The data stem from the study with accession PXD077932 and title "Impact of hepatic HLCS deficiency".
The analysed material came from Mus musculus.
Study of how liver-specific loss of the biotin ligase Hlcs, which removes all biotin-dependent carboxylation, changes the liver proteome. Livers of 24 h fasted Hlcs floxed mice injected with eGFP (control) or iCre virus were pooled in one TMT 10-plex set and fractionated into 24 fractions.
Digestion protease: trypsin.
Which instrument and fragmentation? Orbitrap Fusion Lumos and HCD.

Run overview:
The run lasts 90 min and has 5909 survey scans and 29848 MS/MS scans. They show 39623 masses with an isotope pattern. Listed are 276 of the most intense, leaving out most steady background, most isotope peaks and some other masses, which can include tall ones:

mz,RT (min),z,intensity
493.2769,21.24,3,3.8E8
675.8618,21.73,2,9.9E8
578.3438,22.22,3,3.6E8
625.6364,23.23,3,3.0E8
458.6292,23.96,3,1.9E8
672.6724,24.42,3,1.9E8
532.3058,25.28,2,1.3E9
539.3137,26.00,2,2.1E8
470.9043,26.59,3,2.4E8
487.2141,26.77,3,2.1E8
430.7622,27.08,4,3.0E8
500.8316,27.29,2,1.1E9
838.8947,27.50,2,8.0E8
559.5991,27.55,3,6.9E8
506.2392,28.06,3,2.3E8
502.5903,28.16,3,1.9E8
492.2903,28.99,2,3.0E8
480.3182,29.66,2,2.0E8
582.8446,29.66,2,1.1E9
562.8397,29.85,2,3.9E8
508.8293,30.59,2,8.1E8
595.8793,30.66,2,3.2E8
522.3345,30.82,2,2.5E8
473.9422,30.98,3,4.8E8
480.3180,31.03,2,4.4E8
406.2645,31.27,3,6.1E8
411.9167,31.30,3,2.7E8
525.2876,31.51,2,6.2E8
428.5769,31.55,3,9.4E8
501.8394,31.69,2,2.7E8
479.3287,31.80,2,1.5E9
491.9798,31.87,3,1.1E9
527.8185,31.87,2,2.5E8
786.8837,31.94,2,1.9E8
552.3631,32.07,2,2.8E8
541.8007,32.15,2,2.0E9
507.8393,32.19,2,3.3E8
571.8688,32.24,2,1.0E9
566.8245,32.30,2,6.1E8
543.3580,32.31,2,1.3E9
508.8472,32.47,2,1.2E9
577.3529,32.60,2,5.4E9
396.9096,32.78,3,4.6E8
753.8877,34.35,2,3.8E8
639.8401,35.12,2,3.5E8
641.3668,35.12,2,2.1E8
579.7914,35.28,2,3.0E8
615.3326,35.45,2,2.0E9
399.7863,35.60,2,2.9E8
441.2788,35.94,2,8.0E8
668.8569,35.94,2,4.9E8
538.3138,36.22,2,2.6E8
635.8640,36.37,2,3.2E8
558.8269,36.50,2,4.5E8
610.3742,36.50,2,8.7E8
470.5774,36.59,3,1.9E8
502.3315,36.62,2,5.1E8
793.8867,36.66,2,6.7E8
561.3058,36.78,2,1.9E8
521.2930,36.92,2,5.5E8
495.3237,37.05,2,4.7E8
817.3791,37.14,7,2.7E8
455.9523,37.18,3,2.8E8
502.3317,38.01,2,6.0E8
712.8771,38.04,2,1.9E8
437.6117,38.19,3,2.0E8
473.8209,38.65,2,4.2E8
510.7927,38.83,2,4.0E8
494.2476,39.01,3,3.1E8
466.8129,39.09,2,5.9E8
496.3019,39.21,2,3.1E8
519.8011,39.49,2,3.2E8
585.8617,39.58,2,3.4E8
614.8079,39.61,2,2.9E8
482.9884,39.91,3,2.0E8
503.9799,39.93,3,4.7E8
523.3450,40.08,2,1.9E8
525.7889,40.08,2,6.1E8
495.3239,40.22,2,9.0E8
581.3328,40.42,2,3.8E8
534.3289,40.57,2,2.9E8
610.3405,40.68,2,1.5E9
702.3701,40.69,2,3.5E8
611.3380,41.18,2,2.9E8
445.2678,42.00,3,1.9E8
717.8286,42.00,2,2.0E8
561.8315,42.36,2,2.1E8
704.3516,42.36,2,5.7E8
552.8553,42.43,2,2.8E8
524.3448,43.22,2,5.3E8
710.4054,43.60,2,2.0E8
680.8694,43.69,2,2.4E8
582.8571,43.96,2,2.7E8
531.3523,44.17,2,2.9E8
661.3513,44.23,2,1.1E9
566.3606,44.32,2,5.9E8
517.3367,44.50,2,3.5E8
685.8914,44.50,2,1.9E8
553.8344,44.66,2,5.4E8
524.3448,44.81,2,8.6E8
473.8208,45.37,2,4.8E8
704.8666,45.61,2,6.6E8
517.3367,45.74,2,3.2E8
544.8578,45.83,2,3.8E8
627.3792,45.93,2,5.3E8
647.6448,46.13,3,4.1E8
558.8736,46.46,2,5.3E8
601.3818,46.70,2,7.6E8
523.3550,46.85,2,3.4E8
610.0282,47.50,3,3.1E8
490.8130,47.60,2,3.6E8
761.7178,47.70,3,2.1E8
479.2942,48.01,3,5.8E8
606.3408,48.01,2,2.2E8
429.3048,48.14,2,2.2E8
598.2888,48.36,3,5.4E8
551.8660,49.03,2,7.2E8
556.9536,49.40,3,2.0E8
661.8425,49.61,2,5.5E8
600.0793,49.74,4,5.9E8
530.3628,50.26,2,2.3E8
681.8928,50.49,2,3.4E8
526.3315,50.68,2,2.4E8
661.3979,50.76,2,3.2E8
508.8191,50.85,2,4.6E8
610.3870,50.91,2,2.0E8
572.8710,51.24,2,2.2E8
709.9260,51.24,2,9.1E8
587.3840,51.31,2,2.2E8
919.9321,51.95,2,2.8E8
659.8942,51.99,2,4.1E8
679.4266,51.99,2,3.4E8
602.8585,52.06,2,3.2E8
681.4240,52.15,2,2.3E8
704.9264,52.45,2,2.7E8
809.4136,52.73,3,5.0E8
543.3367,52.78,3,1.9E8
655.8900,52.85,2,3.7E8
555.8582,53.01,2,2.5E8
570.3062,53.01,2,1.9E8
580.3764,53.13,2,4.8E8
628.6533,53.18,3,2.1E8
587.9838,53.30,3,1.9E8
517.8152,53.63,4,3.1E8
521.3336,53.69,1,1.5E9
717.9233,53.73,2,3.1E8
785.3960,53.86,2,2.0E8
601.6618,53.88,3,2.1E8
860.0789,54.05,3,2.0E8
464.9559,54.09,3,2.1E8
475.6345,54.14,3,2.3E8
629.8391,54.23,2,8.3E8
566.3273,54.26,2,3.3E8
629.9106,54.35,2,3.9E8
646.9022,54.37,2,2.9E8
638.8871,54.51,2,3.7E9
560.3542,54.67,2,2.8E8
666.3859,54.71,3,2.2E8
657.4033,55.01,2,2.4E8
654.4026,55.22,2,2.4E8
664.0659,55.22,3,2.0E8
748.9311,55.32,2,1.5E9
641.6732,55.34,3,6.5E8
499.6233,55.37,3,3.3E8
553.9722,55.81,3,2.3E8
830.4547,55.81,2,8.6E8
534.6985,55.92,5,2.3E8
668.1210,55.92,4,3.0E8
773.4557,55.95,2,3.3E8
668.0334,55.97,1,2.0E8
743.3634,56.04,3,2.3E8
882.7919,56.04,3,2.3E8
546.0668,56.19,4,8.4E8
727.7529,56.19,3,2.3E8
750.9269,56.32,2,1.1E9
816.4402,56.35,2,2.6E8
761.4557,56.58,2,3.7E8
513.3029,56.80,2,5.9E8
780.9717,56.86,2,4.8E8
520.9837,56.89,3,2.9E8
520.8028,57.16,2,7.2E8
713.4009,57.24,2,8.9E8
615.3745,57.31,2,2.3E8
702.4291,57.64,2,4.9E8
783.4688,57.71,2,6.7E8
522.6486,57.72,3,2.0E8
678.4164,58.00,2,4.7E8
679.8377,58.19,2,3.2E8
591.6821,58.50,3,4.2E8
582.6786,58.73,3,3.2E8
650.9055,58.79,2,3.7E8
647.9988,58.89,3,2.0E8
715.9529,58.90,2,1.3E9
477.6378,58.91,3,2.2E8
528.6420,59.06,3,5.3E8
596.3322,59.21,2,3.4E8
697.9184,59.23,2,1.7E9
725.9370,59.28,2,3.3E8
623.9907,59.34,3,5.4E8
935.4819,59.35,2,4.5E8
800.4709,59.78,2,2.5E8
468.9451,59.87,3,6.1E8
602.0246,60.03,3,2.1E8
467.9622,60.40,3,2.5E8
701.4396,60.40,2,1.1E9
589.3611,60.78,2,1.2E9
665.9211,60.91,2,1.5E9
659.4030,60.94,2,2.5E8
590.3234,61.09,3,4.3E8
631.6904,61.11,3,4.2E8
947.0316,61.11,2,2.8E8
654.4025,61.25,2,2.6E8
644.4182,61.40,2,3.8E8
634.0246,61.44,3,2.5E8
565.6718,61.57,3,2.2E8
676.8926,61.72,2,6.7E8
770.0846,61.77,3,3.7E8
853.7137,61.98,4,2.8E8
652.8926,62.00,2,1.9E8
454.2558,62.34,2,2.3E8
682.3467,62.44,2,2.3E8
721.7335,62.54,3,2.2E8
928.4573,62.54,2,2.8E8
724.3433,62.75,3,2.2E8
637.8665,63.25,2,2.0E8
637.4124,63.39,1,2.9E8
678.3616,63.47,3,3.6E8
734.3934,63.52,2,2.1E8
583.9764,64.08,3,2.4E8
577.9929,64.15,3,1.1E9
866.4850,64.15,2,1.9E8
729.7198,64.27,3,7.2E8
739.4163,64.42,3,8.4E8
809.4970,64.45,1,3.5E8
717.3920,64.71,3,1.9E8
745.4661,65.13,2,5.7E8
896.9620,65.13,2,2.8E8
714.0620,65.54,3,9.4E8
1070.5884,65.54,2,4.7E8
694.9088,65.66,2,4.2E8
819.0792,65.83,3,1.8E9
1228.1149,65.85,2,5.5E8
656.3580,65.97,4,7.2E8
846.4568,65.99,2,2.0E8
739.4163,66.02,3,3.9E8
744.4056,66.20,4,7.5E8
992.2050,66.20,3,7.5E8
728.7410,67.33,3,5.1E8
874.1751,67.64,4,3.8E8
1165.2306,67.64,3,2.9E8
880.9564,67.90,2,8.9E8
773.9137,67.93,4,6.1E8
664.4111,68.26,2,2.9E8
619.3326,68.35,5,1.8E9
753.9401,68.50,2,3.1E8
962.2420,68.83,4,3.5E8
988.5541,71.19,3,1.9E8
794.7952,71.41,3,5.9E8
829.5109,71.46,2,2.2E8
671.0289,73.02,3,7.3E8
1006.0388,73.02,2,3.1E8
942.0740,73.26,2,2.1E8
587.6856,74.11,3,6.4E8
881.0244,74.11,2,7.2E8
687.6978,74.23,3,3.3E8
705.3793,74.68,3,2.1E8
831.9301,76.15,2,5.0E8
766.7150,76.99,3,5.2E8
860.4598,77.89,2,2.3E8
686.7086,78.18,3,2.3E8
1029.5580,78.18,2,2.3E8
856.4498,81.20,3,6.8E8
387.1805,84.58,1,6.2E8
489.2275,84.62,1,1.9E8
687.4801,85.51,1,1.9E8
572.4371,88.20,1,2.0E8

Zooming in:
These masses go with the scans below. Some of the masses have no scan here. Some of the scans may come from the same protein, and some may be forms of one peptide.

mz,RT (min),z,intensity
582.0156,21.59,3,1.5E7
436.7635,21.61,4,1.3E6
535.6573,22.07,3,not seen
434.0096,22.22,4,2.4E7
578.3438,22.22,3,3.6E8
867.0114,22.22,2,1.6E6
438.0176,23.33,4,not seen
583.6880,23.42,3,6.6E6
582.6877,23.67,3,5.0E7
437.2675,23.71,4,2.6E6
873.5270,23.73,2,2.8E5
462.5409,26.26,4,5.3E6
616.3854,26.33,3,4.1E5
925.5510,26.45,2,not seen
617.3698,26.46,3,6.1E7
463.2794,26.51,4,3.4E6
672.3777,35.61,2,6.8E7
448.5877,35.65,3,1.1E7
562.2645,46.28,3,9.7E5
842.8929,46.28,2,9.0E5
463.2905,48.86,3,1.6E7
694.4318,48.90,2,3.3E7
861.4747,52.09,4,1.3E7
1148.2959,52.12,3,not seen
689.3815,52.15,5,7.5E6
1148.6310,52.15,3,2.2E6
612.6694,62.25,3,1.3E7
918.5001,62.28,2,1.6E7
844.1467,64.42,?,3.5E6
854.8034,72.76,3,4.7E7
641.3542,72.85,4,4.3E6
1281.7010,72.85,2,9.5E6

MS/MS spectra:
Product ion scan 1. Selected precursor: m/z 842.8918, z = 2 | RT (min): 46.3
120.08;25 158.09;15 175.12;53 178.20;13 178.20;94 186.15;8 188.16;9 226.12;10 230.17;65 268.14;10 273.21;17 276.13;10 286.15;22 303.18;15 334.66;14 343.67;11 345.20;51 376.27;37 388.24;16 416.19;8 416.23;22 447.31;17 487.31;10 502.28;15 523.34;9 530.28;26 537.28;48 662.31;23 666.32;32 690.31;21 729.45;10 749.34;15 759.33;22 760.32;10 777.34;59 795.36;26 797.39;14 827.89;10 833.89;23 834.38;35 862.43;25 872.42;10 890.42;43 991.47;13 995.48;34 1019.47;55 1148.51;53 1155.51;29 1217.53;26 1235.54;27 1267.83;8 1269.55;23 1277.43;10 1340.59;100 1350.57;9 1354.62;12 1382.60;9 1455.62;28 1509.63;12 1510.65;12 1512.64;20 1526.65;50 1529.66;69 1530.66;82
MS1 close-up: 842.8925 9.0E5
Best candidate: [+229.1629]-N[+0.9840]ANC[+57.0215]SIEESFQR
Match confidence: very high, 99%
Close rivals: none in contention
Annotation: y1 (175.12), y2 (303.18), y4 (537.28), y5 (666.32), y6 (795.36), y8 (995.48), y9 (1155.51), y10 (1269.55), y11 (1340.59), b1 (345.20), b2 (416.23), b3 (530.28), b4 (690.31), b5 (777.34), b6 (890.42), b7 (1019.47), b8 (1148.51), b9 (1235.54), b10 (1382.60), y1-NH3 (158.09), y2-NH3 (286.15), b5-H2O (759.33), b5-NH3 (760.32), b6-H2O (872.42), b9-H2O (1217.53), a2 (388.24), a3 (502.28), a4 (662.31), a5 (749.34), a6 (862.43), a7 (991.47), a10 (1354.62), precursor-H2O++ (833.89), precursor-NH3++ (834.38), internal-FQ (276.13), F immonium (120.08), intact tag (230.17)

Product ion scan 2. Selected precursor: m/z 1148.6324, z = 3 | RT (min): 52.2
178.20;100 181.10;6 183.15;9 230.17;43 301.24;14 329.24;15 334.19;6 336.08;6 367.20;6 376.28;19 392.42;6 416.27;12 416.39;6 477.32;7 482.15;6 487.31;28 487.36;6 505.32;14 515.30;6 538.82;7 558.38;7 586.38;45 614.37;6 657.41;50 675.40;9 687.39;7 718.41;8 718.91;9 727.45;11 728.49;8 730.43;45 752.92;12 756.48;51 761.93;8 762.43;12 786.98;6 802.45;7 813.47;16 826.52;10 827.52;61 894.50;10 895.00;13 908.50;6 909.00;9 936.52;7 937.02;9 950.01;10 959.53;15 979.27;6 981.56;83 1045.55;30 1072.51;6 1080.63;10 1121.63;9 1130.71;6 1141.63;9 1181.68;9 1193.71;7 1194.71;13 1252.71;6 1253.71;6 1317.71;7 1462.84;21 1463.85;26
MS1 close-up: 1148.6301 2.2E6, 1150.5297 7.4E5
Best candidate: [+229.1629]-VSAVAVAPTSVHSSVGHTPIATVPAM[+15.9949]PQEK[+229.1629] isolated at M+1
Match confidence: high, 85%
Close rivals: none in contention
Annotation: y1 (376.28), y2 (505.32), y4 (730.43), y7 (1045.55), b1 (329.24), b2 (416.27), b3 (487.31), b4 (586.38), b5 (657.41), b6 (756.48), b7 (827.52), b13++ (718.41), b14++ (761.93), b17++ (908.50), y5-CH4SO (813.47), y7-CH4SO (981.56), y8-CH4SO (1080.63), y9-CH4SO (1181.68), y10-CH4SO (1252.71), y12-CH4SO (1462.84), b11-H2O (1193.71), b14-H2O++ (752.92), b15-H2O++ (802.45), b18-H2O++ (950.01), a1 (301.24), a4 (558.38), a6 (728.49), intact tag (230.17), b13++ isotope (718.91), b14++ isotope (762.43), b17++ isotope (909.00), b11-H2O isotope (1194.71), y10-CH4SO isotope (1253.71), y12-CH4SO isotope (1463.85)

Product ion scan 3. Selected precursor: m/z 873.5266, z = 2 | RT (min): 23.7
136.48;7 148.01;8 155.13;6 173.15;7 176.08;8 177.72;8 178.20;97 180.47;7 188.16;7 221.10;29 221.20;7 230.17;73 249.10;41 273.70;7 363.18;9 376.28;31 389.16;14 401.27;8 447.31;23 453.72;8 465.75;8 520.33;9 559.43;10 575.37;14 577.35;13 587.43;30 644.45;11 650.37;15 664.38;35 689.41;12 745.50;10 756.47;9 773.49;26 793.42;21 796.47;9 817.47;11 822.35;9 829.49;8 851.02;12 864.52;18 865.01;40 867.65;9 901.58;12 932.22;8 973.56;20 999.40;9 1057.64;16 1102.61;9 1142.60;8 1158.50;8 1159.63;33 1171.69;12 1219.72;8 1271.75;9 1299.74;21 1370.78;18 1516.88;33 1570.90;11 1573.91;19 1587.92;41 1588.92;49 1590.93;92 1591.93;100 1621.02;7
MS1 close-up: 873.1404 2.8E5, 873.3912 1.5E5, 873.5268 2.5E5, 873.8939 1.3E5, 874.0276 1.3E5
Best candidate: [+229.1629]-K[+229.1629]GEGVQNQAK[+229.1629]
Match confidence: very high, 99%
Close rivals: none in contention
Annotation: y1 (376.28), y2 (447.31), y3 (575.37), y4 (689.41), y5 (817.47), y7 (973.56), y8 (1102.61), y9 (1159.63), b1 (587.43), b2 (644.45), b3 (773.49), b6 (1057.64), b7 (1171.69), b8 (1299.74), b8++ (650.37), b9 (1370.78), y9-NH3 (1142.60), b3-NH3 (756.47), a1 (559.43), a3 (745.50), a8 (1271.75), precursor-H2O++ (864.52), precursor-NH3++ (865.01), intact tag (230.17)

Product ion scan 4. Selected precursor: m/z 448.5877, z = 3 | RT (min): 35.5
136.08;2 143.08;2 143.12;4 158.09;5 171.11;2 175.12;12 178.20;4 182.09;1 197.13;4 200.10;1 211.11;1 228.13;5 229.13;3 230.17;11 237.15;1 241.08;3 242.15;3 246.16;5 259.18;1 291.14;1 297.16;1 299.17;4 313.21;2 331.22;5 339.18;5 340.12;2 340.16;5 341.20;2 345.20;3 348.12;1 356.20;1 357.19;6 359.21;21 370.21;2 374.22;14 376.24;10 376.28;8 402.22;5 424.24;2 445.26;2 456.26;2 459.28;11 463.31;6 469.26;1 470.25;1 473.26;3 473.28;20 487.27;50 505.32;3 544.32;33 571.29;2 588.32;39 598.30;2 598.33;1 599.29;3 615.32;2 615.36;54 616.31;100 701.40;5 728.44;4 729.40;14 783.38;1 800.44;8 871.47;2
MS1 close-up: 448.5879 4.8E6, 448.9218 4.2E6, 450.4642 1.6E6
Best candidate: [+229.1629]-EQEIAAVQAR
Match confidence: very high, 99%
Close rivals: none in contention
Annotation: y1 (175.12), y2 (246.16), y3 (374.22), y4 (473.28), y4++ (237.15), y5 (544.32), y6 (615.36), y7 (728.44), b1 (359.21), b2 (487.27), b3 (616.31), b4 (729.40), b5 (800.44), b6 (871.47), y1-NH3 (158.09), y2-NH3 (229.13), y3-H2O (356.20), y3-NH3 (357.19), y4-NH3 (456.26), y6-NH3 (598.33), b2-H2O (469.26), b2-NH3 (470.25), b3-H2O (598.30), b3-NH3 (599.29), a1 (331.22), a2 (459.28), a3 (588.32), a4 (701.40), internal-AA (143.08), internal-AV-CO (143.12), internal-AV (171.11), internal-QA (200.10), internal-VQ (228.13), internal-AAV (242.15), internal-AVQ (299.17), internal-AAVQ (370.21), intact tag (230.17)

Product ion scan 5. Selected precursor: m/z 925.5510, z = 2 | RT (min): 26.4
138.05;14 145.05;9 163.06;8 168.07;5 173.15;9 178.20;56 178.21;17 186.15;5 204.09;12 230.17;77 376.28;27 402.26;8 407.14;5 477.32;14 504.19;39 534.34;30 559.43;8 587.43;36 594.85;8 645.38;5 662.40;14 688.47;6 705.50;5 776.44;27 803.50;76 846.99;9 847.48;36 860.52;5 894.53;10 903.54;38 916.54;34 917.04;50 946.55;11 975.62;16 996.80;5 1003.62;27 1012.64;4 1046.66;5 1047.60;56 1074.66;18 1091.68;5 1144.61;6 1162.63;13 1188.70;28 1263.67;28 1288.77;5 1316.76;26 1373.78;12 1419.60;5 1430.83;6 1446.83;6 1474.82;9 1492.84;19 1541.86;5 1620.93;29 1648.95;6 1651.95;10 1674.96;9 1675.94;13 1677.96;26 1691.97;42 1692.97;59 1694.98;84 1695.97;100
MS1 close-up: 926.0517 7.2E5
Best candidate: [+229.1629]-K[+229.1629]TDTVANQGTK[+229.1629]
Match confidence: very high, 99%
Close rivals: none in contention
Annotation: y1 (376.28), y2 (477.32), y3 (534.34), y4 (662.40), y5 (776.44), y6 (847.48), y7 (946.55), y8 (1047.60), y9 (1162.63), y10 (1263.67), b1 (587.43), b2 (688.47), b3 (803.50), b5 (1003.62), b6 (1074.66), b7 (1188.70), b7++ (594.85), b8 (1316.76), b9 (1373.78), b10 (1474.82), y4-NH3 (645.38), y9-H2O (1144.61), a1 (559.43), a5 (975.62), a6 (1046.66), a8 (1288.77), a10 (1446.83), precursor-H2O++ (916.54), precursor-NH3++ (917.04), intact tag (230.17)

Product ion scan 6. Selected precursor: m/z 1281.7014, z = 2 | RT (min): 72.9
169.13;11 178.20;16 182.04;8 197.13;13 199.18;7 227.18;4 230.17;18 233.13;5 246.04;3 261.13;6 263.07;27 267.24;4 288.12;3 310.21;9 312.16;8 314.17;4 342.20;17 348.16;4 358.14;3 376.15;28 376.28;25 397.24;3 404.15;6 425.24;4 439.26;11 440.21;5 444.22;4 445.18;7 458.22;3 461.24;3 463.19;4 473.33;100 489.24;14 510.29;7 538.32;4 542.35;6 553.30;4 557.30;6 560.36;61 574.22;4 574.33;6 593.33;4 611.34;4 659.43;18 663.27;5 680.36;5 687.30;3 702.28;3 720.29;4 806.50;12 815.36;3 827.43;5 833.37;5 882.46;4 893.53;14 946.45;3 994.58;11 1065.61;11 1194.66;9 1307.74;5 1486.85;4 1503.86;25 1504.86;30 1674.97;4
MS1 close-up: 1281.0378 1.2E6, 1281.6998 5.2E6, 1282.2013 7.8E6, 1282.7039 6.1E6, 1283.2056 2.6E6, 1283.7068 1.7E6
Best candidate: LIDM[+15.9949]LSEAGLPVIEATSFVSPK[+229.1629]
Match confidence: very high, 99%
Close rivals: none in contention
Annotation: y1 (376.28), y2 (473.33), y3 (560.36), y4 (659.43), y5 (806.50), y6 (893.53), y7 (994.58), y8 (1065.61), y9 (1194.66), y10 (1307.74), y12 (1503.86), b2 (227.18), b3 (342.20), b4 (489.24), b9 (946.45), y3-H2O (542.35), b4-CH4SO (425.24), b5-CH4SO (538.32), b9-CH4SO (882.46), a2 (199.18), a4 (461.24), internal-PV-CO (169.13), internal-PV (197.13), internal-M[+15.9949]L-CO (233.13), internal-M[+15.9949]L (261.13), internal-DM[+15.9949] (263.07), internal-SEA (288.12), internal-LPV (310.21), internal-IEA (314.17), internal-M[+15.9949]LS (348.16), internal-IDM[+15.9949] (376.15), internal-PVIE (439.26), internal-DM[+15.9949]LS (463.19), internal-PVIEA (510.29), internal-PVIEAT (611.34), intact tag (230.17), y12 isotope (1504.86)

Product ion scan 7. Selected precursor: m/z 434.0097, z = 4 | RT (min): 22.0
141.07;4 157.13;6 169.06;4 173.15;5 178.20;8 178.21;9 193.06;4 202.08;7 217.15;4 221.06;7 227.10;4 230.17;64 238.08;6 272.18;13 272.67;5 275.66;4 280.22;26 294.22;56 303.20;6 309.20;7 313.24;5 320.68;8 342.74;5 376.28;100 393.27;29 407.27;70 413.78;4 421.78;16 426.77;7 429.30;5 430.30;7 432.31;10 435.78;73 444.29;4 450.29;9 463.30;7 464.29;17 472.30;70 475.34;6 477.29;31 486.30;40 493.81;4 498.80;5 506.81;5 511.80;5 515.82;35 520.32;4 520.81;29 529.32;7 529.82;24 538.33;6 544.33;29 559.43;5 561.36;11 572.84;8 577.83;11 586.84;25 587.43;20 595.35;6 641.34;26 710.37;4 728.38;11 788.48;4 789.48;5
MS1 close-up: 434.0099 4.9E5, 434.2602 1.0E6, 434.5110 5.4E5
Best candidate: [+229.1629]-K[+229.1629]PEGTSNQGK[+229.1629]
Match confidence: very high, 99%
Close rivals: none in contention
Annotation: y1 (376.28), y2++ (217.15), y3 (561.36), b1 (587.43), b1++ (294.22), b2++ (342.74), b3++ (407.27), b4++ (435.78), b5++ (486.30), b6++ (529.82), b7++ (586.84), y3-NH3 (544.33), y3-NH3++ (272.67), b4-H2O++ (426.77), b5-H2O++ (477.29), b6-H2O++ (520.81), b7-H2O++ (577.83), a1 (559.43), internal-SN (202.08), internal-PE (227.10), intact tag (230.17)

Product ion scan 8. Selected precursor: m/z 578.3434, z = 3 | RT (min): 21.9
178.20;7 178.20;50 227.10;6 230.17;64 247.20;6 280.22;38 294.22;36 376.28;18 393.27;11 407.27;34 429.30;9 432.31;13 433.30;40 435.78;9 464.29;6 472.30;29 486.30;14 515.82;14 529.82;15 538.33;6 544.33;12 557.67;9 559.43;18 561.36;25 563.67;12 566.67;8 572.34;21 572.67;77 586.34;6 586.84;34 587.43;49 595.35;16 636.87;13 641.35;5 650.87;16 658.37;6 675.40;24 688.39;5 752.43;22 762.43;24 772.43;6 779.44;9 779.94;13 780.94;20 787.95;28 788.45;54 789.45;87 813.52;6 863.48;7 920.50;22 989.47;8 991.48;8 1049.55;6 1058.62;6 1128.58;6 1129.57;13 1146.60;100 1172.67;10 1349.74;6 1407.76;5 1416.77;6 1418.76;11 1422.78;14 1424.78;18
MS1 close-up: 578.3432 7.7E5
The same neutral mass as scan 7, in a different charge state and at about the same time. Shared peaks include that scan's b1++, b3++, b4++, b5++, b6++, b7++, y1 and y3.
Best candidate: [+229.1629]-K[+229.1629]PEGTSNQGK[+229.1629]
Match confidence: very high, 99%
Close rivals: none in contention
Annotation: y1 (376.28), y2 (433.30), y3 (561.36), y4 (675.40), y5 (762.43), y6 (863.48), y7 (920.50), y8 (1049.55), y9 (1146.60), b1 (587.43), b1++ (294.22), b3 (813.52), b3++ (407.27), b4++ (435.78), b5++ (486.30), b6 (1058.62), b6++ (529.82), b7 (1172.67), b7++ (586.84), b8++ (650.87), y3-NH3 (544.33), y4-NH3 (658.37), y9-H2O (1128.58), y9-NH3 (1129.57), a1 (559.43), precursor-H2O+++ (572.34), precursor-NH3+++ (572.67), internal-PE (227.10), intact tag (230.17)

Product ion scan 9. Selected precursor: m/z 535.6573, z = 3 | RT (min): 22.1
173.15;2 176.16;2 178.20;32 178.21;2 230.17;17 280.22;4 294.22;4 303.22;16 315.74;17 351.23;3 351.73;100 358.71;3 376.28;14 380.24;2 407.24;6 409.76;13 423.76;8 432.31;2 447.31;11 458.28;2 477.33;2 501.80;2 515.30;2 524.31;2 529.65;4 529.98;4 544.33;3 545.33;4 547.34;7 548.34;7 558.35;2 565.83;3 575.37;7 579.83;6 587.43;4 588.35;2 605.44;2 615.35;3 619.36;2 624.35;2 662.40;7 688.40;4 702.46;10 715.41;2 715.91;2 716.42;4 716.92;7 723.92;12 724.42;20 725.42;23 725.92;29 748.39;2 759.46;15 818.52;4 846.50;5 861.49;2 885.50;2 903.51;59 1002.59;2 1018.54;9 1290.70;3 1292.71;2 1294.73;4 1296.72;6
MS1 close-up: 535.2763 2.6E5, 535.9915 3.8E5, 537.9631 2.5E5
Best candidate: [+229.1629]-K[+229.1629]DGSPSQAK[+229.1629]
Match confidence: very high, 99%
Close rivals: none in contention
Annotation: y1 (376.28), y2 (447.31), y3 (575.37), y4 (662.40), y5 (759.46), y7 (903.51), y8 (1018.54), b1 (587.43), b1++ (294.22), b2 (702.46), b2++ (351.73), b3++ (380.24), b4++ (423.76), b7++ (579.83), b8++ (615.35), y3-NH3 (558.35), y7-H2O (885.50), precursor-H2O+++ (529.65), precursor-NH3+++ (529.98), intact tag (230.17)

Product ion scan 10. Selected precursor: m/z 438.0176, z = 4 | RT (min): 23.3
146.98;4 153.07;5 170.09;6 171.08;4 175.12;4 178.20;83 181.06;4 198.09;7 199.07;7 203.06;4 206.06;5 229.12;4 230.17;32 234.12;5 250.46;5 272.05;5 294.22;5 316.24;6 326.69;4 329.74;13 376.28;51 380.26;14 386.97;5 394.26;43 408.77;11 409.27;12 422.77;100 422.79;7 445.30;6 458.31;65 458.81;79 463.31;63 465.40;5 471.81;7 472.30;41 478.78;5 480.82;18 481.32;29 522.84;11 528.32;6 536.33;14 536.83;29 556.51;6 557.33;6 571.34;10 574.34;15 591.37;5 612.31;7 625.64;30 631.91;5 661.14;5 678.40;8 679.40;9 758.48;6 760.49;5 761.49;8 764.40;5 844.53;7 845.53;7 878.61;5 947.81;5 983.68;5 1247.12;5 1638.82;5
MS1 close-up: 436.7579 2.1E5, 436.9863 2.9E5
Best candidate: [+229.1629]-K[+229.1629]AEGVQSQSK[+229.1629]
Match confidence: very high, 99%
Close rivals: none in contention
Annotation: y1 (376.28), y2 (463.31), y3 (591.37), y4 (678.40), b1++ (294.22), b2++ (329.74), b3++ (394.26), b4 (844.53), b4++ (422.77), b5++ (472.30), b6++ (536.33), y2-H2O (445.30), y3-NH3 (574.34), intact tag (230.17), b4 isotope (845.53)

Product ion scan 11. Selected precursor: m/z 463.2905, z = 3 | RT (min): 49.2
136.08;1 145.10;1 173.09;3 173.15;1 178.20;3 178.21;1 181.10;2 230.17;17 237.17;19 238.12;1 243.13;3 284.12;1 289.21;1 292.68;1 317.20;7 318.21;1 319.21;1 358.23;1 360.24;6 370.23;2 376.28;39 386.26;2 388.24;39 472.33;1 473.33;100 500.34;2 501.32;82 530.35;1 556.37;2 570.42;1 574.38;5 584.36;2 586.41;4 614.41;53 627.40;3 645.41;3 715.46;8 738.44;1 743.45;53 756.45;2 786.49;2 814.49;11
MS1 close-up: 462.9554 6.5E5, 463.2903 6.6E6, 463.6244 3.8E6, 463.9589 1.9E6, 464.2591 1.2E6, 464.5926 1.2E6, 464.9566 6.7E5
Best candidate: [+229.1629]-SAILEATPK[+229.1629]
Match confidence: very high, 99%
Close rivals: none in contention
Annotation: y1 (376.28), y2 (473.33), y2++ (237.17), y3 (574.38), y4 (645.41), b1 (317.20), b2 (388.24), b3 (501.32), b4 (614.41), b5 (743.45), b6 (814.49), y3-H2O (556.37), y4-H2O (627.40), y5-H2O (756.45), b2-H2O (370.23), a1 (289.21), a2 (360.24), a4 (586.41), a5 (715.46), a6 (786.49), internal-AT-CO (145.10), internal-AT (173.09), internal-LE (243.13), intact tag (230.17)

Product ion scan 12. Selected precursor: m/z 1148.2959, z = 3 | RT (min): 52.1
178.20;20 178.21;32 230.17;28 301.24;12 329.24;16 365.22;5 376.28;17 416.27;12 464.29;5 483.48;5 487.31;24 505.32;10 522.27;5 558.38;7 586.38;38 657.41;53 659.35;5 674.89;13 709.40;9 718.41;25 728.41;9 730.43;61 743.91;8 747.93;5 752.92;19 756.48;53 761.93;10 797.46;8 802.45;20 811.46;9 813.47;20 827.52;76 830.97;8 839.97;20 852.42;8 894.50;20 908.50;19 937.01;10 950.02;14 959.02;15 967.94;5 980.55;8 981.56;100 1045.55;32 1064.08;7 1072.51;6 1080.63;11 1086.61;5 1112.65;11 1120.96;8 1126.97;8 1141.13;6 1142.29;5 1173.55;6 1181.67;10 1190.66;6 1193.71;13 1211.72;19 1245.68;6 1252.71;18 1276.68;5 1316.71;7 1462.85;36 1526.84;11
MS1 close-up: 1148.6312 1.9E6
Best candidate: [+229.1629]-VSAVAVAPTSVHSSVGHTPIATVPAM[+15.9949]PQEK[+229.1629]
Match confidence: very high, 99%
Close rivals: none in contention
Annotation: y1 (376.28), y2 (505.32), y4 (730.43), y7 (1045.55), y9 (1245.68), y10 (1316.71), y12 (1526.84), b1 (329.24), b2 (416.27), b3 (487.31), b4 (586.38), b5 (657.41), b6 (756.48), b7 (827.52), b10 (1112.65), b11 (1211.72), b12++ (674.89), b13++ (718.41), b14++ (761.93), b15++ (811.46), b16++ (839.97), b17++ (908.50), b18++ (959.02), b20++ (1064.08), y5-CH4SO (813.47), y7-CH4SO (981.56), y8-CH4SO (1080.63), y9-CH4SO (1181.67), y10-CH4SO (1252.71), y12-CH4SO (1462.85), b11-H2O (1193.71), b13-H2O++ (709.40), b14-H2O++ (752.92), b15-H2O++ (802.45), b16-H2O++ (830.97), b18-H2O++ (950.02), b22-H2O++ (1141.13), b23-H2O++ (1190.66), a1 (301.24), a4 (558.38), precursor-CH4SO+++ (1126.97), precursor-H2O+++ (1142.29), internal-PTSVH (522.27), intact tag (230.17)

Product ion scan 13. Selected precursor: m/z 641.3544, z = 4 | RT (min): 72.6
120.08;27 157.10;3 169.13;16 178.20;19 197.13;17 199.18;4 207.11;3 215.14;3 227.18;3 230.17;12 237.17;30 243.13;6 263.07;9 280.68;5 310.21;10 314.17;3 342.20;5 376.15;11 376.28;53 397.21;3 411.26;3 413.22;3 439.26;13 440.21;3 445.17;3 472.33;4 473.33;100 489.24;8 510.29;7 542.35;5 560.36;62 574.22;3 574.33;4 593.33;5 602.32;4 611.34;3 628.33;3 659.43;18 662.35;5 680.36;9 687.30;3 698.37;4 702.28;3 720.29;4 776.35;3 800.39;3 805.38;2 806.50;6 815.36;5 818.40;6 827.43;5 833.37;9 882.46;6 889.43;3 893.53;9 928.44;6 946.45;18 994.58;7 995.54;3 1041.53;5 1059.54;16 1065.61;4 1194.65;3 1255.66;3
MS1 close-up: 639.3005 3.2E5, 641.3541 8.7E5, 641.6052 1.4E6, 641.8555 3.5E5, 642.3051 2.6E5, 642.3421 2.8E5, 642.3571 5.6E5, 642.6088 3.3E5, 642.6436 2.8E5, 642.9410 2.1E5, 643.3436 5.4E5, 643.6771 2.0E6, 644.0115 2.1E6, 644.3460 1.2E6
Same neutral mass as scan 6, at another charge and at about the same time. Recurring here: scan 6's y2, y3, y4, y5, y6, y7, y8 and y9.
Best candidate: LIDM[+15.9949]LSEAGLPVIEATSFVSPK[+229.1629]
Match confidence: very high, 99%
Close rivals: none in contention
Annotation: y1 (376.28), y2 (473.33), y2++ (237.17), y3 (560.36), y3++ (280.68), y4 (659.43), y5 (806.50), y6 (893.53), y7 (994.58), y8 (1065.61), y9 (1194.65), b2 (227.18), b3 (342.20), b4 (489.24), b5 (602.32), b7 (818.40), b8 (889.43), b9 (946.45), b10 (1059.54), b12 (1255.66), y3-H2O (542.35), b7-H2O (800.39), b9-CH4SO (882.46), b9-H2O (928.44), b10-CH4SO (995.54), b10-H2O (1041.53), a2 (199.18), a5 (574.33), internal-PV-CO (169.13), internal-PV (197.13), internal-IE-CO (215.14), internal-IE (243.13), internal-DM[+15.9949] (263.07), internal-LPV (310.21), internal-IEA (314.17), internal-IDM[+15.9949] (376.15), internal-PVIE (439.26), internal-PVIEA (510.29), internal-PVIEAT (611.34), F immonium (120.08), intact tag (230.17)

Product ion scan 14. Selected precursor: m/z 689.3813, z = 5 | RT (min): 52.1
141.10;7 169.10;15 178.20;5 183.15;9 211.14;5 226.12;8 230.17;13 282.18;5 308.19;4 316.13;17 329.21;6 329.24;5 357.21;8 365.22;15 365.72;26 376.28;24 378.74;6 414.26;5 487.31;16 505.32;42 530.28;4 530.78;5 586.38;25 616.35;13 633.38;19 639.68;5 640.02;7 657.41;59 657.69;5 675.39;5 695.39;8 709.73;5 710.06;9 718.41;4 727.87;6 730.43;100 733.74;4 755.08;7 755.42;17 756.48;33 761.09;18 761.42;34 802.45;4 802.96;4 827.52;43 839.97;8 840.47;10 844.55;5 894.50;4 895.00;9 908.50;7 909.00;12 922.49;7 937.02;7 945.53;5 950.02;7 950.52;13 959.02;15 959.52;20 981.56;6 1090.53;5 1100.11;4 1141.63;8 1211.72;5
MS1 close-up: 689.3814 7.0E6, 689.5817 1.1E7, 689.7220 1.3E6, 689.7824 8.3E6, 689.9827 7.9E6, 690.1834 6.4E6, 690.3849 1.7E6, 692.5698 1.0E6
Same neutral mass as scan 12, in a different charge state and at about the same time. Shared peaks include scan 12's b11, b13++, b16++, b17++, b18++, y1, y2 and y4.
Best candidate: [+229.1629]-VSAVAVAPTSVHSSVGHTPIATVPAM[+15.9949]PQEK[+229.1629]
Match confidence: very high, 99%
Close rivals: none in contention
Annotation: y1 (376.28), y2 (505.32), y3 (633.38), y4 (730.43), y4++ (365.72), b1 (329.24), b3 (487.31), b4 (586.38), b5 (657.41), b6 (756.48), b7 (827.52), b11 (1211.72), b13++ (718.41), b16++ (839.97), b17++ (908.50), b18++ (959.02), b18+++ (639.68), b20+++ (709.73), y3-NH3 (616.35), y3-H2O++ (308.19), y4-NH3++ (357.21), y7-CH4SO (981.56), y12-NH3++ (755.42), b15-H2O++ (802.45), b18-H2O++ (950.02), internal-AP-CO (141.10), internal-AP (169.10), internal-PI-CO (183.15), internal-PI (211.14), internal-PQ (226.12), internal-PIA (282.18), internal-PAM[+15.9949] (316.13), intact tag (230.17), b18+++ isotope (640.02), b20+++ isotope (710.06), b15-H2O++ isotope (802.96), b16++ isotope (840.47), b17++ isotope (909.00), b18-H2O++ isotope (950.52), b18++ isotope (959.52)

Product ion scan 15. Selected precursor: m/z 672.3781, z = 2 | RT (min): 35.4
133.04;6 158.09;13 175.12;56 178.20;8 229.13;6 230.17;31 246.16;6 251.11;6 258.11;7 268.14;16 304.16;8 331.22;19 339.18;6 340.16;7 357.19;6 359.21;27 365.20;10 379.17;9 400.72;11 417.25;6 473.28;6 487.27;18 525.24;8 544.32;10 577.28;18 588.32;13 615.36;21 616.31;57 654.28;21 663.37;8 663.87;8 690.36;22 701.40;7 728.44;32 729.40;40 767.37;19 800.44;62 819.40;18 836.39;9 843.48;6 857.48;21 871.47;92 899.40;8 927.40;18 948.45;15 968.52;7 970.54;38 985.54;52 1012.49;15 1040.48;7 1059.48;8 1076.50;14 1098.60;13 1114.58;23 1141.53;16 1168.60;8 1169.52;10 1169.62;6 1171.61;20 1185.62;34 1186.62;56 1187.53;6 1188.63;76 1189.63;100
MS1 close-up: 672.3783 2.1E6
The same neutral mass as scan 4, at another charge and at about the same time. Recurring here: that scan's b5, b6, y1, y2, y4, y5, y6 and y7.
Best candidate: [+229.1629]-EQEIAAVQAR
Match confidence: very high, 99%
Close rivals: none in contention
Annotation: y1 (175.12), y2 (246.16), y4 (473.28), y5 (544.32), y6 (615.36), y7 (728.44), y8 (857.48), y9 (985.54), b1 (359.21), b2 (487.27), b3 (616.31), b4 (729.40), b5 (800.44), b6 (871.47), b7 (970.54), b8 (1098.60), y1-NH3 (158.09), y2-NH3 (229.13), y3-NH3 (357.19), y9-NH3 (968.52), a1 (331.22), a3 (588.32), a4 (701.40), a6 (843.48), precursor-H2O++ (663.37), precursor-NH3++ (663.87), internal-QE (258.11), intact tag (230.17)

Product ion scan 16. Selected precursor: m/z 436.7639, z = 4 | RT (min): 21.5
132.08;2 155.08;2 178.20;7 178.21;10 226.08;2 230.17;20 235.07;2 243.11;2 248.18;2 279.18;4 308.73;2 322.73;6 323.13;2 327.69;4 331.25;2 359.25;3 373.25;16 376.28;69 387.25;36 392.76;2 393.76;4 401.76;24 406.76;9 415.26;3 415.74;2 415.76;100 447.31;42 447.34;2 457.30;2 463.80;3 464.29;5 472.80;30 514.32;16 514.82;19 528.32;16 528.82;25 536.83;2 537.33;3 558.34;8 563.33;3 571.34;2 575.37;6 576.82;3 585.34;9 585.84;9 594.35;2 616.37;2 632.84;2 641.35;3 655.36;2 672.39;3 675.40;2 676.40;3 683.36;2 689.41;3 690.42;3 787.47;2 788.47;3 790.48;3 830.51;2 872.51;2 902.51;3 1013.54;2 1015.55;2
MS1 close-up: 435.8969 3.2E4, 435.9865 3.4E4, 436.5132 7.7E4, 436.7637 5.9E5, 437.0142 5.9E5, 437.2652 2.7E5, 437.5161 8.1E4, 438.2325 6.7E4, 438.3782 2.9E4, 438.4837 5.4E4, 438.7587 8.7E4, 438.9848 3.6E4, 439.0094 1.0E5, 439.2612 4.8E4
Best candidate: [+229.1629]-K[+229.1629]GEGPQNQAK[+229.1629]
Match confidence: very high, 99%
Close rivals: none in contention
Annotation: y1 (376.28), y2 (447.31), y3 (575.37), y4 (689.41), b2++ (322.73), b3++ (387.25), b4 (830.51), b4++ (415.76), b5++ (464.29), b6++ (528.32), b7++ (585.34), y1-NH3 (359.25), y3-NH3 (558.34), y4-NH3 (672.39), b4-H2O++ (406.76), b7-NH3++ (576.82), internal-GP (155.08), internal-QN (243.11), intact tag (230.17), b7++ isotope (585.84)

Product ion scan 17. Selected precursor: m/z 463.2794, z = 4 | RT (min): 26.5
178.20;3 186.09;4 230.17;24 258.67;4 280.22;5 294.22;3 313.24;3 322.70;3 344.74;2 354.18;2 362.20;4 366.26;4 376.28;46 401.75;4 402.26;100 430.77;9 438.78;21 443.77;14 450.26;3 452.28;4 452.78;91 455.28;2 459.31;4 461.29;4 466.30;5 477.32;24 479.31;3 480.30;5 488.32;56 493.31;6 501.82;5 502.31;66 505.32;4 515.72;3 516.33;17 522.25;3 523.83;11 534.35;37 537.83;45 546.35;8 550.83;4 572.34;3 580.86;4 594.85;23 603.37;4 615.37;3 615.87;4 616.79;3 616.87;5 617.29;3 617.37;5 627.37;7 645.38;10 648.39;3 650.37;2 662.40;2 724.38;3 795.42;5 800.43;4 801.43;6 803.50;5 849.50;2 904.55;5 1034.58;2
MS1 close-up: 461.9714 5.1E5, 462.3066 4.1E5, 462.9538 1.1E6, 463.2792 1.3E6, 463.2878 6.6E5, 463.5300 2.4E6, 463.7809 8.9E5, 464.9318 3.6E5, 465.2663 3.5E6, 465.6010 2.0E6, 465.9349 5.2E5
Same neutral mass as scan 5, in a different charge state and at about the same time. Recurring here: scan 5's b3, b7++, y1, y2, y3 and y4.
Best candidate: [+229.1629]-K[+229.1629]TDTVANQGTK[+229.1629]
Match confidence: very high, 99%
Close rivals: none in contention
Annotation: y1 (376.28), y2 (477.32), y3 (534.35), y4 (662.40), b1++ (294.22), b2++ (344.74), b3 (803.50), b3++ (402.26), b4 (904.55), b4++ (452.78), b5++ (502.31), b6++ (537.83), b7++ (594.85), y2-H2O (459.31), y3-H2O (516.33), y3-H2O++ (258.67), y4-NH3 (645.38), y4-H2O++ (322.70), b4-H2O++ (443.77), b5-H2O++ (493.31), b8-NH3++ (650.37), precursor+++ (617.37), internal-AN (186.09), intact tag (230.17)

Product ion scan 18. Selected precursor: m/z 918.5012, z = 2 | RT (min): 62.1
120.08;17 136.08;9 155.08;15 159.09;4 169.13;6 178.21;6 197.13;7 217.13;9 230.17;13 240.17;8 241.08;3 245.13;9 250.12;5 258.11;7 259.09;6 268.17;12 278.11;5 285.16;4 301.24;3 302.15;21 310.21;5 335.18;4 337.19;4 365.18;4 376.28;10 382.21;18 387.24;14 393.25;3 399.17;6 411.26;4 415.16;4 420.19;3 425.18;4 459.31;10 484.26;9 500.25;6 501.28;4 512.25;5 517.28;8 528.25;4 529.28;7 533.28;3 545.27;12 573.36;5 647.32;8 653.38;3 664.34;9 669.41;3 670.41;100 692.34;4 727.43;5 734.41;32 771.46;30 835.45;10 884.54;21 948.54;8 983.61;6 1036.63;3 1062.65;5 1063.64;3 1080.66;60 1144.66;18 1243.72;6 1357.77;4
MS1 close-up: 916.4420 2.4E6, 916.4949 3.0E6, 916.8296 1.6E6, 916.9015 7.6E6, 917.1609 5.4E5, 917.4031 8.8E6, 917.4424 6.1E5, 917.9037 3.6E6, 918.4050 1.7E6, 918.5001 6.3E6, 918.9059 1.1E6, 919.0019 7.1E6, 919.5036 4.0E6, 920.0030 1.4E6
Best candidate: FPGINYPVLTPNM[+15.9949]K[+229.1629]
Match confidence: very high, 98%
Close rivals: none in contention
Annotation: y1 (376.28), y4 (734.41), y5 (835.45), y6 (948.54), y8 (1144.66), b2 (245.13), b3 (302.15), b5 (529.28), b6 (692.34), y2-CH4SO (459.31), y3-CH4SO (573.36), y4-CH4SO (670.41), y5-CH4SO (771.46), y6-CH4SO (884.54), y7-CH4SO (983.61), y8-CH4SO (1080.66), y9-CH4SO (1243.72), y10-CH4SO (1357.77), b5-NH3 (512.25), a2 (217.13), a5 (501.28), a6 (664.34), internal-PGI (268.17), internal-GIN (285.16), internal-PVL (310.21), internal-PGIN (382.21), internal-PVLT (411.26), internal-PGINY (545.27), F immonium (120.08), Y immonium (136.08), intact tag (230.17)

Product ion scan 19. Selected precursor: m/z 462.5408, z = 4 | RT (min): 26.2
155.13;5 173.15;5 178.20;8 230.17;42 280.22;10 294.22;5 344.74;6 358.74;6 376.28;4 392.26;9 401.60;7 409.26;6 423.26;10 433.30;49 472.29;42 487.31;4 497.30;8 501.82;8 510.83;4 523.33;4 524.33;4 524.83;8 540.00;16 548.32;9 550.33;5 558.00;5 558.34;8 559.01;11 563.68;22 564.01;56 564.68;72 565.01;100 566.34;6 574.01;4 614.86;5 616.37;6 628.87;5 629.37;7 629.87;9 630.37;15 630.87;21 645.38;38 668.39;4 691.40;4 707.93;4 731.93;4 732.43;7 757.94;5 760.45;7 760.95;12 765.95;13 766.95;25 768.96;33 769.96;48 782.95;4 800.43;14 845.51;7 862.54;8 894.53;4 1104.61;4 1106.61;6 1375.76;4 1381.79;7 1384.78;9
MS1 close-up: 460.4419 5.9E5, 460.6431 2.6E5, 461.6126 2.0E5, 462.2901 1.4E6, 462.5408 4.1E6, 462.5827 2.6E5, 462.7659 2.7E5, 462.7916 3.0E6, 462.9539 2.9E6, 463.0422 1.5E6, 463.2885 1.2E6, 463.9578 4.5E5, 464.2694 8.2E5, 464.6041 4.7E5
Best candidate: [+229.1629]-K[+229.1629]EEK[+229.1629]PN[+0.9840]GK[+229.1629]
Match confidence: very high, 99%
Close rivals: none in contention
Annotation: y1 (376.28), y2 (433.30), y3 (548.32), y4 (645.38), y5++ (501.82), y6++ (566.34), y7++ (630.87), b1++ (294.22), b2++ (358.74), b3 (845.51), b3++ (423.26), b4+++ (401.60), b6++ (707.93), b6+++ (472.29), intact tag (230.17)

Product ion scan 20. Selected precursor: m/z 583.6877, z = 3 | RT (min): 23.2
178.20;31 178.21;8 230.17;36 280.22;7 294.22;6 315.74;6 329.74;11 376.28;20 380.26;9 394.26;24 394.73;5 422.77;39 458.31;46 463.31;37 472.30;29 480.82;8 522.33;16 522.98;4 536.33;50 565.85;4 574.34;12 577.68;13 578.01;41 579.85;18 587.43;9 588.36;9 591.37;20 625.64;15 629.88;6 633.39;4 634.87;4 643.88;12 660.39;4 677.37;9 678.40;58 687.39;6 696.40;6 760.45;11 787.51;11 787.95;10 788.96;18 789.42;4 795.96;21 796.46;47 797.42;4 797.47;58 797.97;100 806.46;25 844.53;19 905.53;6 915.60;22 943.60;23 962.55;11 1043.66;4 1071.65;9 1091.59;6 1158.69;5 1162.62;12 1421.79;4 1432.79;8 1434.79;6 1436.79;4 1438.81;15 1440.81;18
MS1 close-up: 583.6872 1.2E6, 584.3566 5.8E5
Same neutral mass as scan 10, in a different charge state and at about the same time. Recurring here: that scan's b4, b4++, b5++, b6++, y1, y2, y3 and y4.
Best candidate: [+229.1629]-K[+229.1629]AEGVQSQSK[+229.1629]
Match confidence: very high, 99%
Close rivals: none in contention
Annotation: y1 (376.28), y2 (463.31), y3 (591.37), y4 (678.40), y5 (806.46), y6 (905.53), y7 (962.55), y8 (1091.59), y9 (1162.62), b1 (587.43), b1++ (294.22), b2++ (329.74), b3 (787.51), b3++ (394.26), b4 (844.53), b4++ (422.77), b5 (943.60), b5++ (472.30), b6 (1071.65), b6++ (536.33), b7 (1158.69), b7++ (579.85), b8++ (643.88), b9++ (687.39), y3-NH3 (574.34), y4-H2O (660.39), y5-NH3 (789.42), y5-H2O++ (394.73), b8-H2O++ (634.87), a5 (915.60), a6 (1043.66), precursor-H2O+++ (577.68), precursor-NH3+++ (578.01), intact tag (230.17)

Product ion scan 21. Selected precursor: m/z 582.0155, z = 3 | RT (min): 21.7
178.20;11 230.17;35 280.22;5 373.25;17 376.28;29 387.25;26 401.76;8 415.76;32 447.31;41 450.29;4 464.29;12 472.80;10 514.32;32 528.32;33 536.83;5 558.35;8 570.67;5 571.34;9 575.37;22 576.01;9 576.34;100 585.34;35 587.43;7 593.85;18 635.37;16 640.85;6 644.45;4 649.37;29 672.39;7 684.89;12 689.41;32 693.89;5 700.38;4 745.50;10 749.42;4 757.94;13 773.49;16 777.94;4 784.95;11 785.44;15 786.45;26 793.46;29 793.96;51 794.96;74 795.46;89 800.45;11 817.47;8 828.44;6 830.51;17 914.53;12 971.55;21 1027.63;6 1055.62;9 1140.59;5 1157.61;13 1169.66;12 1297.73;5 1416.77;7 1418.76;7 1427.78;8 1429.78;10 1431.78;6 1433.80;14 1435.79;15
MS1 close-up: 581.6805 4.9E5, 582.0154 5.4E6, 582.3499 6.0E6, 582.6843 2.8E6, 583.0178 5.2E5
The same neutral mass as scan 16, at another charge and at about the same time. Recurring here: that scan's b4++, b5++, b6++, b7++, y1, y2, y3 and y4.
Best candidate: [+229.1629]-K[+229.1629]GEGPQNQAK[+229.1629]
Match confidence: very high, 99%
Close rivals: none in contention
Annotation: y1 (376.28), y2 (447.31), y3 (575.37), y4 (689.41), y5 (817.47), y6 (914.53), y7 (971.55), y9 (1157.61), b1 (587.43), b2 (644.45), b3 (773.49), b3++ (387.25), b4 (830.51), b4++ (415.76), b5++ (464.29), b6 (1055.62), b6++ (528.32), b7 (1169.66), b7++ (585.34), b8 (1297.73), b8++ (649.37), b9++ (684.89), y3-NH3 (558.35), y4-NH3 (672.39), y5-NH3 (800.45), y9-NH3 (1140.59), b8-NH3++ (640.85), a3 (745.50), a6 (1027.63), precursor-H2O+++ (576.01), precursor-NH3+++ (576.34), intact tag (230.17)

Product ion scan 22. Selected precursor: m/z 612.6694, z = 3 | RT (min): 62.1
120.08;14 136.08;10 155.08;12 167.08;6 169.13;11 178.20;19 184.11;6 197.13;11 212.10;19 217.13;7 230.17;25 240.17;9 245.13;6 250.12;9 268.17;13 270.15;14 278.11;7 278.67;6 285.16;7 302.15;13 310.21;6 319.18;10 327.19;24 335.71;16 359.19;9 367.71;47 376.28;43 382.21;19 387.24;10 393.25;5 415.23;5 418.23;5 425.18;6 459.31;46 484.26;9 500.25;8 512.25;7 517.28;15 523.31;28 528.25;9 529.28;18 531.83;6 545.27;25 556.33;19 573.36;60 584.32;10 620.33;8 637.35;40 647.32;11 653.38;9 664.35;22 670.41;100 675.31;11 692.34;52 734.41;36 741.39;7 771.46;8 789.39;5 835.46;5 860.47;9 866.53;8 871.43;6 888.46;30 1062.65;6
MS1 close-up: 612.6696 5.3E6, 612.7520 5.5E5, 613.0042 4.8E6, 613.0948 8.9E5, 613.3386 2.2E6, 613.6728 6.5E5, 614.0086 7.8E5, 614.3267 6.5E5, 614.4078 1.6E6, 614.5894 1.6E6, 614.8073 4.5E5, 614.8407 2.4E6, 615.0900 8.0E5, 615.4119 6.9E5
The same neutral mass as scan 18, in a different charge state and at about the same time. The peaks in common include that scan's b2, b3, b5, b6, y1, y4 and y5.
Best candidate: FPGINYPVLTPNM[+15.9949]K[+229.1629]
Match confidence: very high, 99%
Close rivals: none in contention
Annotation: y1 (376.28), y2 (523.31), y3 (637.35), y3++ (319.18), y4 (734.41), y4++ (367.71), y5 (835.46), y5++ (418.23), b2 (245.13), b3 (302.15), b4 (415.23), b5 (529.28), b6 (692.34), b7 (789.39), b8 (888.46), y2-CH4SO (459.31), y3-CH4SO (573.36), y3-NH3 (620.33), y4-CH4SO (670.41), y4-CH4SO++ (335.71), y4-NH3++ (359.19), y5-CH4SO (771.46), b5-NH3 (512.25), b6-NH3 (675.31), b8-NH3 (871.43), a2 (217.13), a4 (387.24), a6 (664.35), a8 (860.47), internal-PGI (268.17), internal-GIN (285.16), internal-PVL (310.21), internal-PGIN (382.21), internal-PGINY (545.27), F immonium (120.08), Y immonium (136.08), intact tag (230.17)

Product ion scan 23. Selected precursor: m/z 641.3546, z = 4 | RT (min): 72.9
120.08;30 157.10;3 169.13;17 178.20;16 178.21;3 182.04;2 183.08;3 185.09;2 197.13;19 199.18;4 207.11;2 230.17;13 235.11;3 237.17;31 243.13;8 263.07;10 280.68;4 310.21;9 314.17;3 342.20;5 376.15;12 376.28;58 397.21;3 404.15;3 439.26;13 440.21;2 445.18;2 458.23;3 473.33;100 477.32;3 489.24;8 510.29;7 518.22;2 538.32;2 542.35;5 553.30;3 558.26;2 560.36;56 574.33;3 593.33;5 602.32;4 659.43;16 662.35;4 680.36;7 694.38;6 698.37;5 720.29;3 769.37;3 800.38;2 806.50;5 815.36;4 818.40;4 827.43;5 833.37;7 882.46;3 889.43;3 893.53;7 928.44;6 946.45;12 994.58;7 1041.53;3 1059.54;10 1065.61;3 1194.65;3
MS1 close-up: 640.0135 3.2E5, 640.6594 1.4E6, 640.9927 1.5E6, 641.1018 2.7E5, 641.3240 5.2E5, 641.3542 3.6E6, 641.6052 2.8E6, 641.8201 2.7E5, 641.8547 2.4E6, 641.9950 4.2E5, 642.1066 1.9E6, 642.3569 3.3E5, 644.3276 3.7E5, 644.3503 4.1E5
The same precursor as scan 13 and at about the same time. Recurring here: scan 13's y3, y3++, y4, y5, y6, y7, y8 and y9.
Best candidate: LIDM[+15.9949]LSEAGLPVIEATSFVSPK[+229.1629]
Match confidence: very high, 99%
Close rivals: none in contention
Annotation: y1 (376.28), y2 (473.33), y2++ (237.17), y3 (560.36), y3++ (280.68), y4 (659.43), y5 (806.50), y6 (893.53), y7 (994.58), y8 (1065.61), y9 (1194.65), b3 (342.20), b4 (489.24), b5 (602.32), b7 (818.40), b8 (889.43), b9 (946.45), b10 (1059.54), y3-H2O (542.35), b5-CH4SO (538.32), b7-H2O (800.38), b9-CH4SO (882.46), b9-H2O (928.44), b10-H2O (1041.53), a2 (199.18), a5 (574.33), internal-SP-CO (157.10), internal-PV-CO (169.13), internal-SP (185.09), internal-PV (197.13), internal-SF-CO (207.11), internal-SF (235.11), internal-IE (243.13), internal-DM[+15.9949] (263.07), internal-LPV (310.21), internal-IEA (314.17), internal-IDM[+15.9949] (376.15), internal-PVIE (439.26), internal-PVIEA (510.29), F immonium (120.08), intact tag (230.17)

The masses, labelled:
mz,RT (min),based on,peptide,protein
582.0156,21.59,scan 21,[+229.1629]-K[+229.1629]GEGPQNQAK[+229.1629],Rrbp1
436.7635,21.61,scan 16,[+229.1629]-K[+229.1629]GEGPQNQAK[+229.1629],Rrbp1
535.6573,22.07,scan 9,[+229.1629]-K[+229.1629]DGSPSQAK[+229.1629],Rrbp1
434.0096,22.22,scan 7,[+229.1629]-K[+229.1629]PEGTSNQGK[+229.1629],Rrbp1
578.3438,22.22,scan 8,[+229.1629]-K[+229.1629]PEGTSNQGK[+229.1629],Rrbp1
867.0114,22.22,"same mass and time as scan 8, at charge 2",[+229.1629]-K[+229.1629]PEGTSNQGK[+229.1629],Rrbp1
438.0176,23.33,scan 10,[+229.1629]-K[+229.1629]AEGVQSQSK[+229.1629],Rrbp1
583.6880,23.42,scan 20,[+229.1629]-K[+229.1629]AEGVQSQSK[+229.1629],Rrbp1
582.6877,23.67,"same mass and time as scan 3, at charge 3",[+229.1629]-K[+229.1629]GEGVQNQAK[+229.1629],Rrbp1
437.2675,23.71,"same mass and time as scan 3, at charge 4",[+229.1629]-K[+229.1629]GEGVQNQAK[+229.1629],Rrbp1
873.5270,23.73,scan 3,[+229.1629]-K[+229.1629]GEGVQNQAK[+229.1629],Rrbp1
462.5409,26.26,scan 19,[+229.1629]-K[+229.1629]EEK[+229.1629]PN[+0.9840]GK[+229.1629],Rrbp1
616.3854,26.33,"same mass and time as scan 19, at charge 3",[+229.1629]-K[+229.1629]EEK[+229.1629]PN[+0.9840]GK[+229.1629],Rrbp1
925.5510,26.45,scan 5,[+229.1629]-K[+229.1629]TDTVANQGTK[+229.1629],Rrbp1
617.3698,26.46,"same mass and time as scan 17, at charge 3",[+229.1629]-K[+229.1629]TDTVANQGTK[+229.1629],Rrbp1
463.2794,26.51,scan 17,[+229.1629]-K[+229.1629]TDTVANQGTK[+229.1629],Rrbp1
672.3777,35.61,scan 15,[+229.1629]-EQEIAAVQAR,Rrbp1
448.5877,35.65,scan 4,[+229.1629]-EQEIAAVQAR,Rrbp1
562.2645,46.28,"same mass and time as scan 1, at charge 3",[+229.1629]-N[+0.9840]ANC[+57.0215]SIEESFQR,Hmgcl
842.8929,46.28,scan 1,[+229.1629]-N[+0.9840]ANC[+57.0215]SIEESFQR,Hmgcl
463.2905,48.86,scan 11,[+229.1629]-SAILEATPK[+229.1629],Rrbp1
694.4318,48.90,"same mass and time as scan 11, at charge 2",[+229.1629]-SAILEATPK[+229.1629],Rrbp1
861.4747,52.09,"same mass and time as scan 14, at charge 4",[+229.1629]-VSAVAVAPTSVHSSVGHTPIATVPAM[+15.9949]PQEK[+229.1629],Rrbp1
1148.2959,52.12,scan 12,[+229.1629]-VSAVAVAPTSVHSSVGHTPIATVPAM[+15.9949]PQEK[+229.1629],Rrbp1
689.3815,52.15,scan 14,[+229.1629]-VSAVAVAPTSVHSSVGHTPIATVPAM[+15.9949]PQEK[+229.1629],Rrbp1
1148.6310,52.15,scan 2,[+229.1629]-VSAVAVAPTSVHSSVGHTPIATVPAM[+15.9949]PQEK[+229.1629] isolated at M+1,Rrbp1
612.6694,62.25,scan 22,FPGINYPVLTPNM[+15.9949]K[+229.1629],Hmgcl
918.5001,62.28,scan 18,FPGINYPVLTPNM[+15.9949]K[+229.1629],Hmgcl
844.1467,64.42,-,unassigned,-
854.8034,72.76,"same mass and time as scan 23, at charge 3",LIDM[+15.9949]LSEAGLPVIEATSFVSPK[+229.1629],Hmgcl
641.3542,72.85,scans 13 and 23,LIDM[+15.9949]LSEAGLPVIEATSFVSPK[+229.1629],Hmgcl
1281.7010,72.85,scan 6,LIDM[+15.9949]LSEAGLPVIEATSFVSPK[+229.1629],Hmgcl

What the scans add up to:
- Scans 1, 6, 13, 18, 22 and 23: 3 peptides of Hydroxymethylglutaryl-CoA lyase, mitochondrial (Hmgcl, P38060). These scans cover residues 59-80, 98-111 and 138-149 of its 325 residues.
- Scans 2, 3, 4, 5, 7, 8, 9, 10, 11, 12, 14, 15, 16, 17, 19, 20 and 21: 10 peptides of Ribosome-binding protein 1 (Rrbp1, Q99PL5). These scans cover residues 75-82, 102-131, 167-175, 370-379, 441-450, 662-671, 702-711, 742-752, 783-791 and 955-964 of its 1605 residues.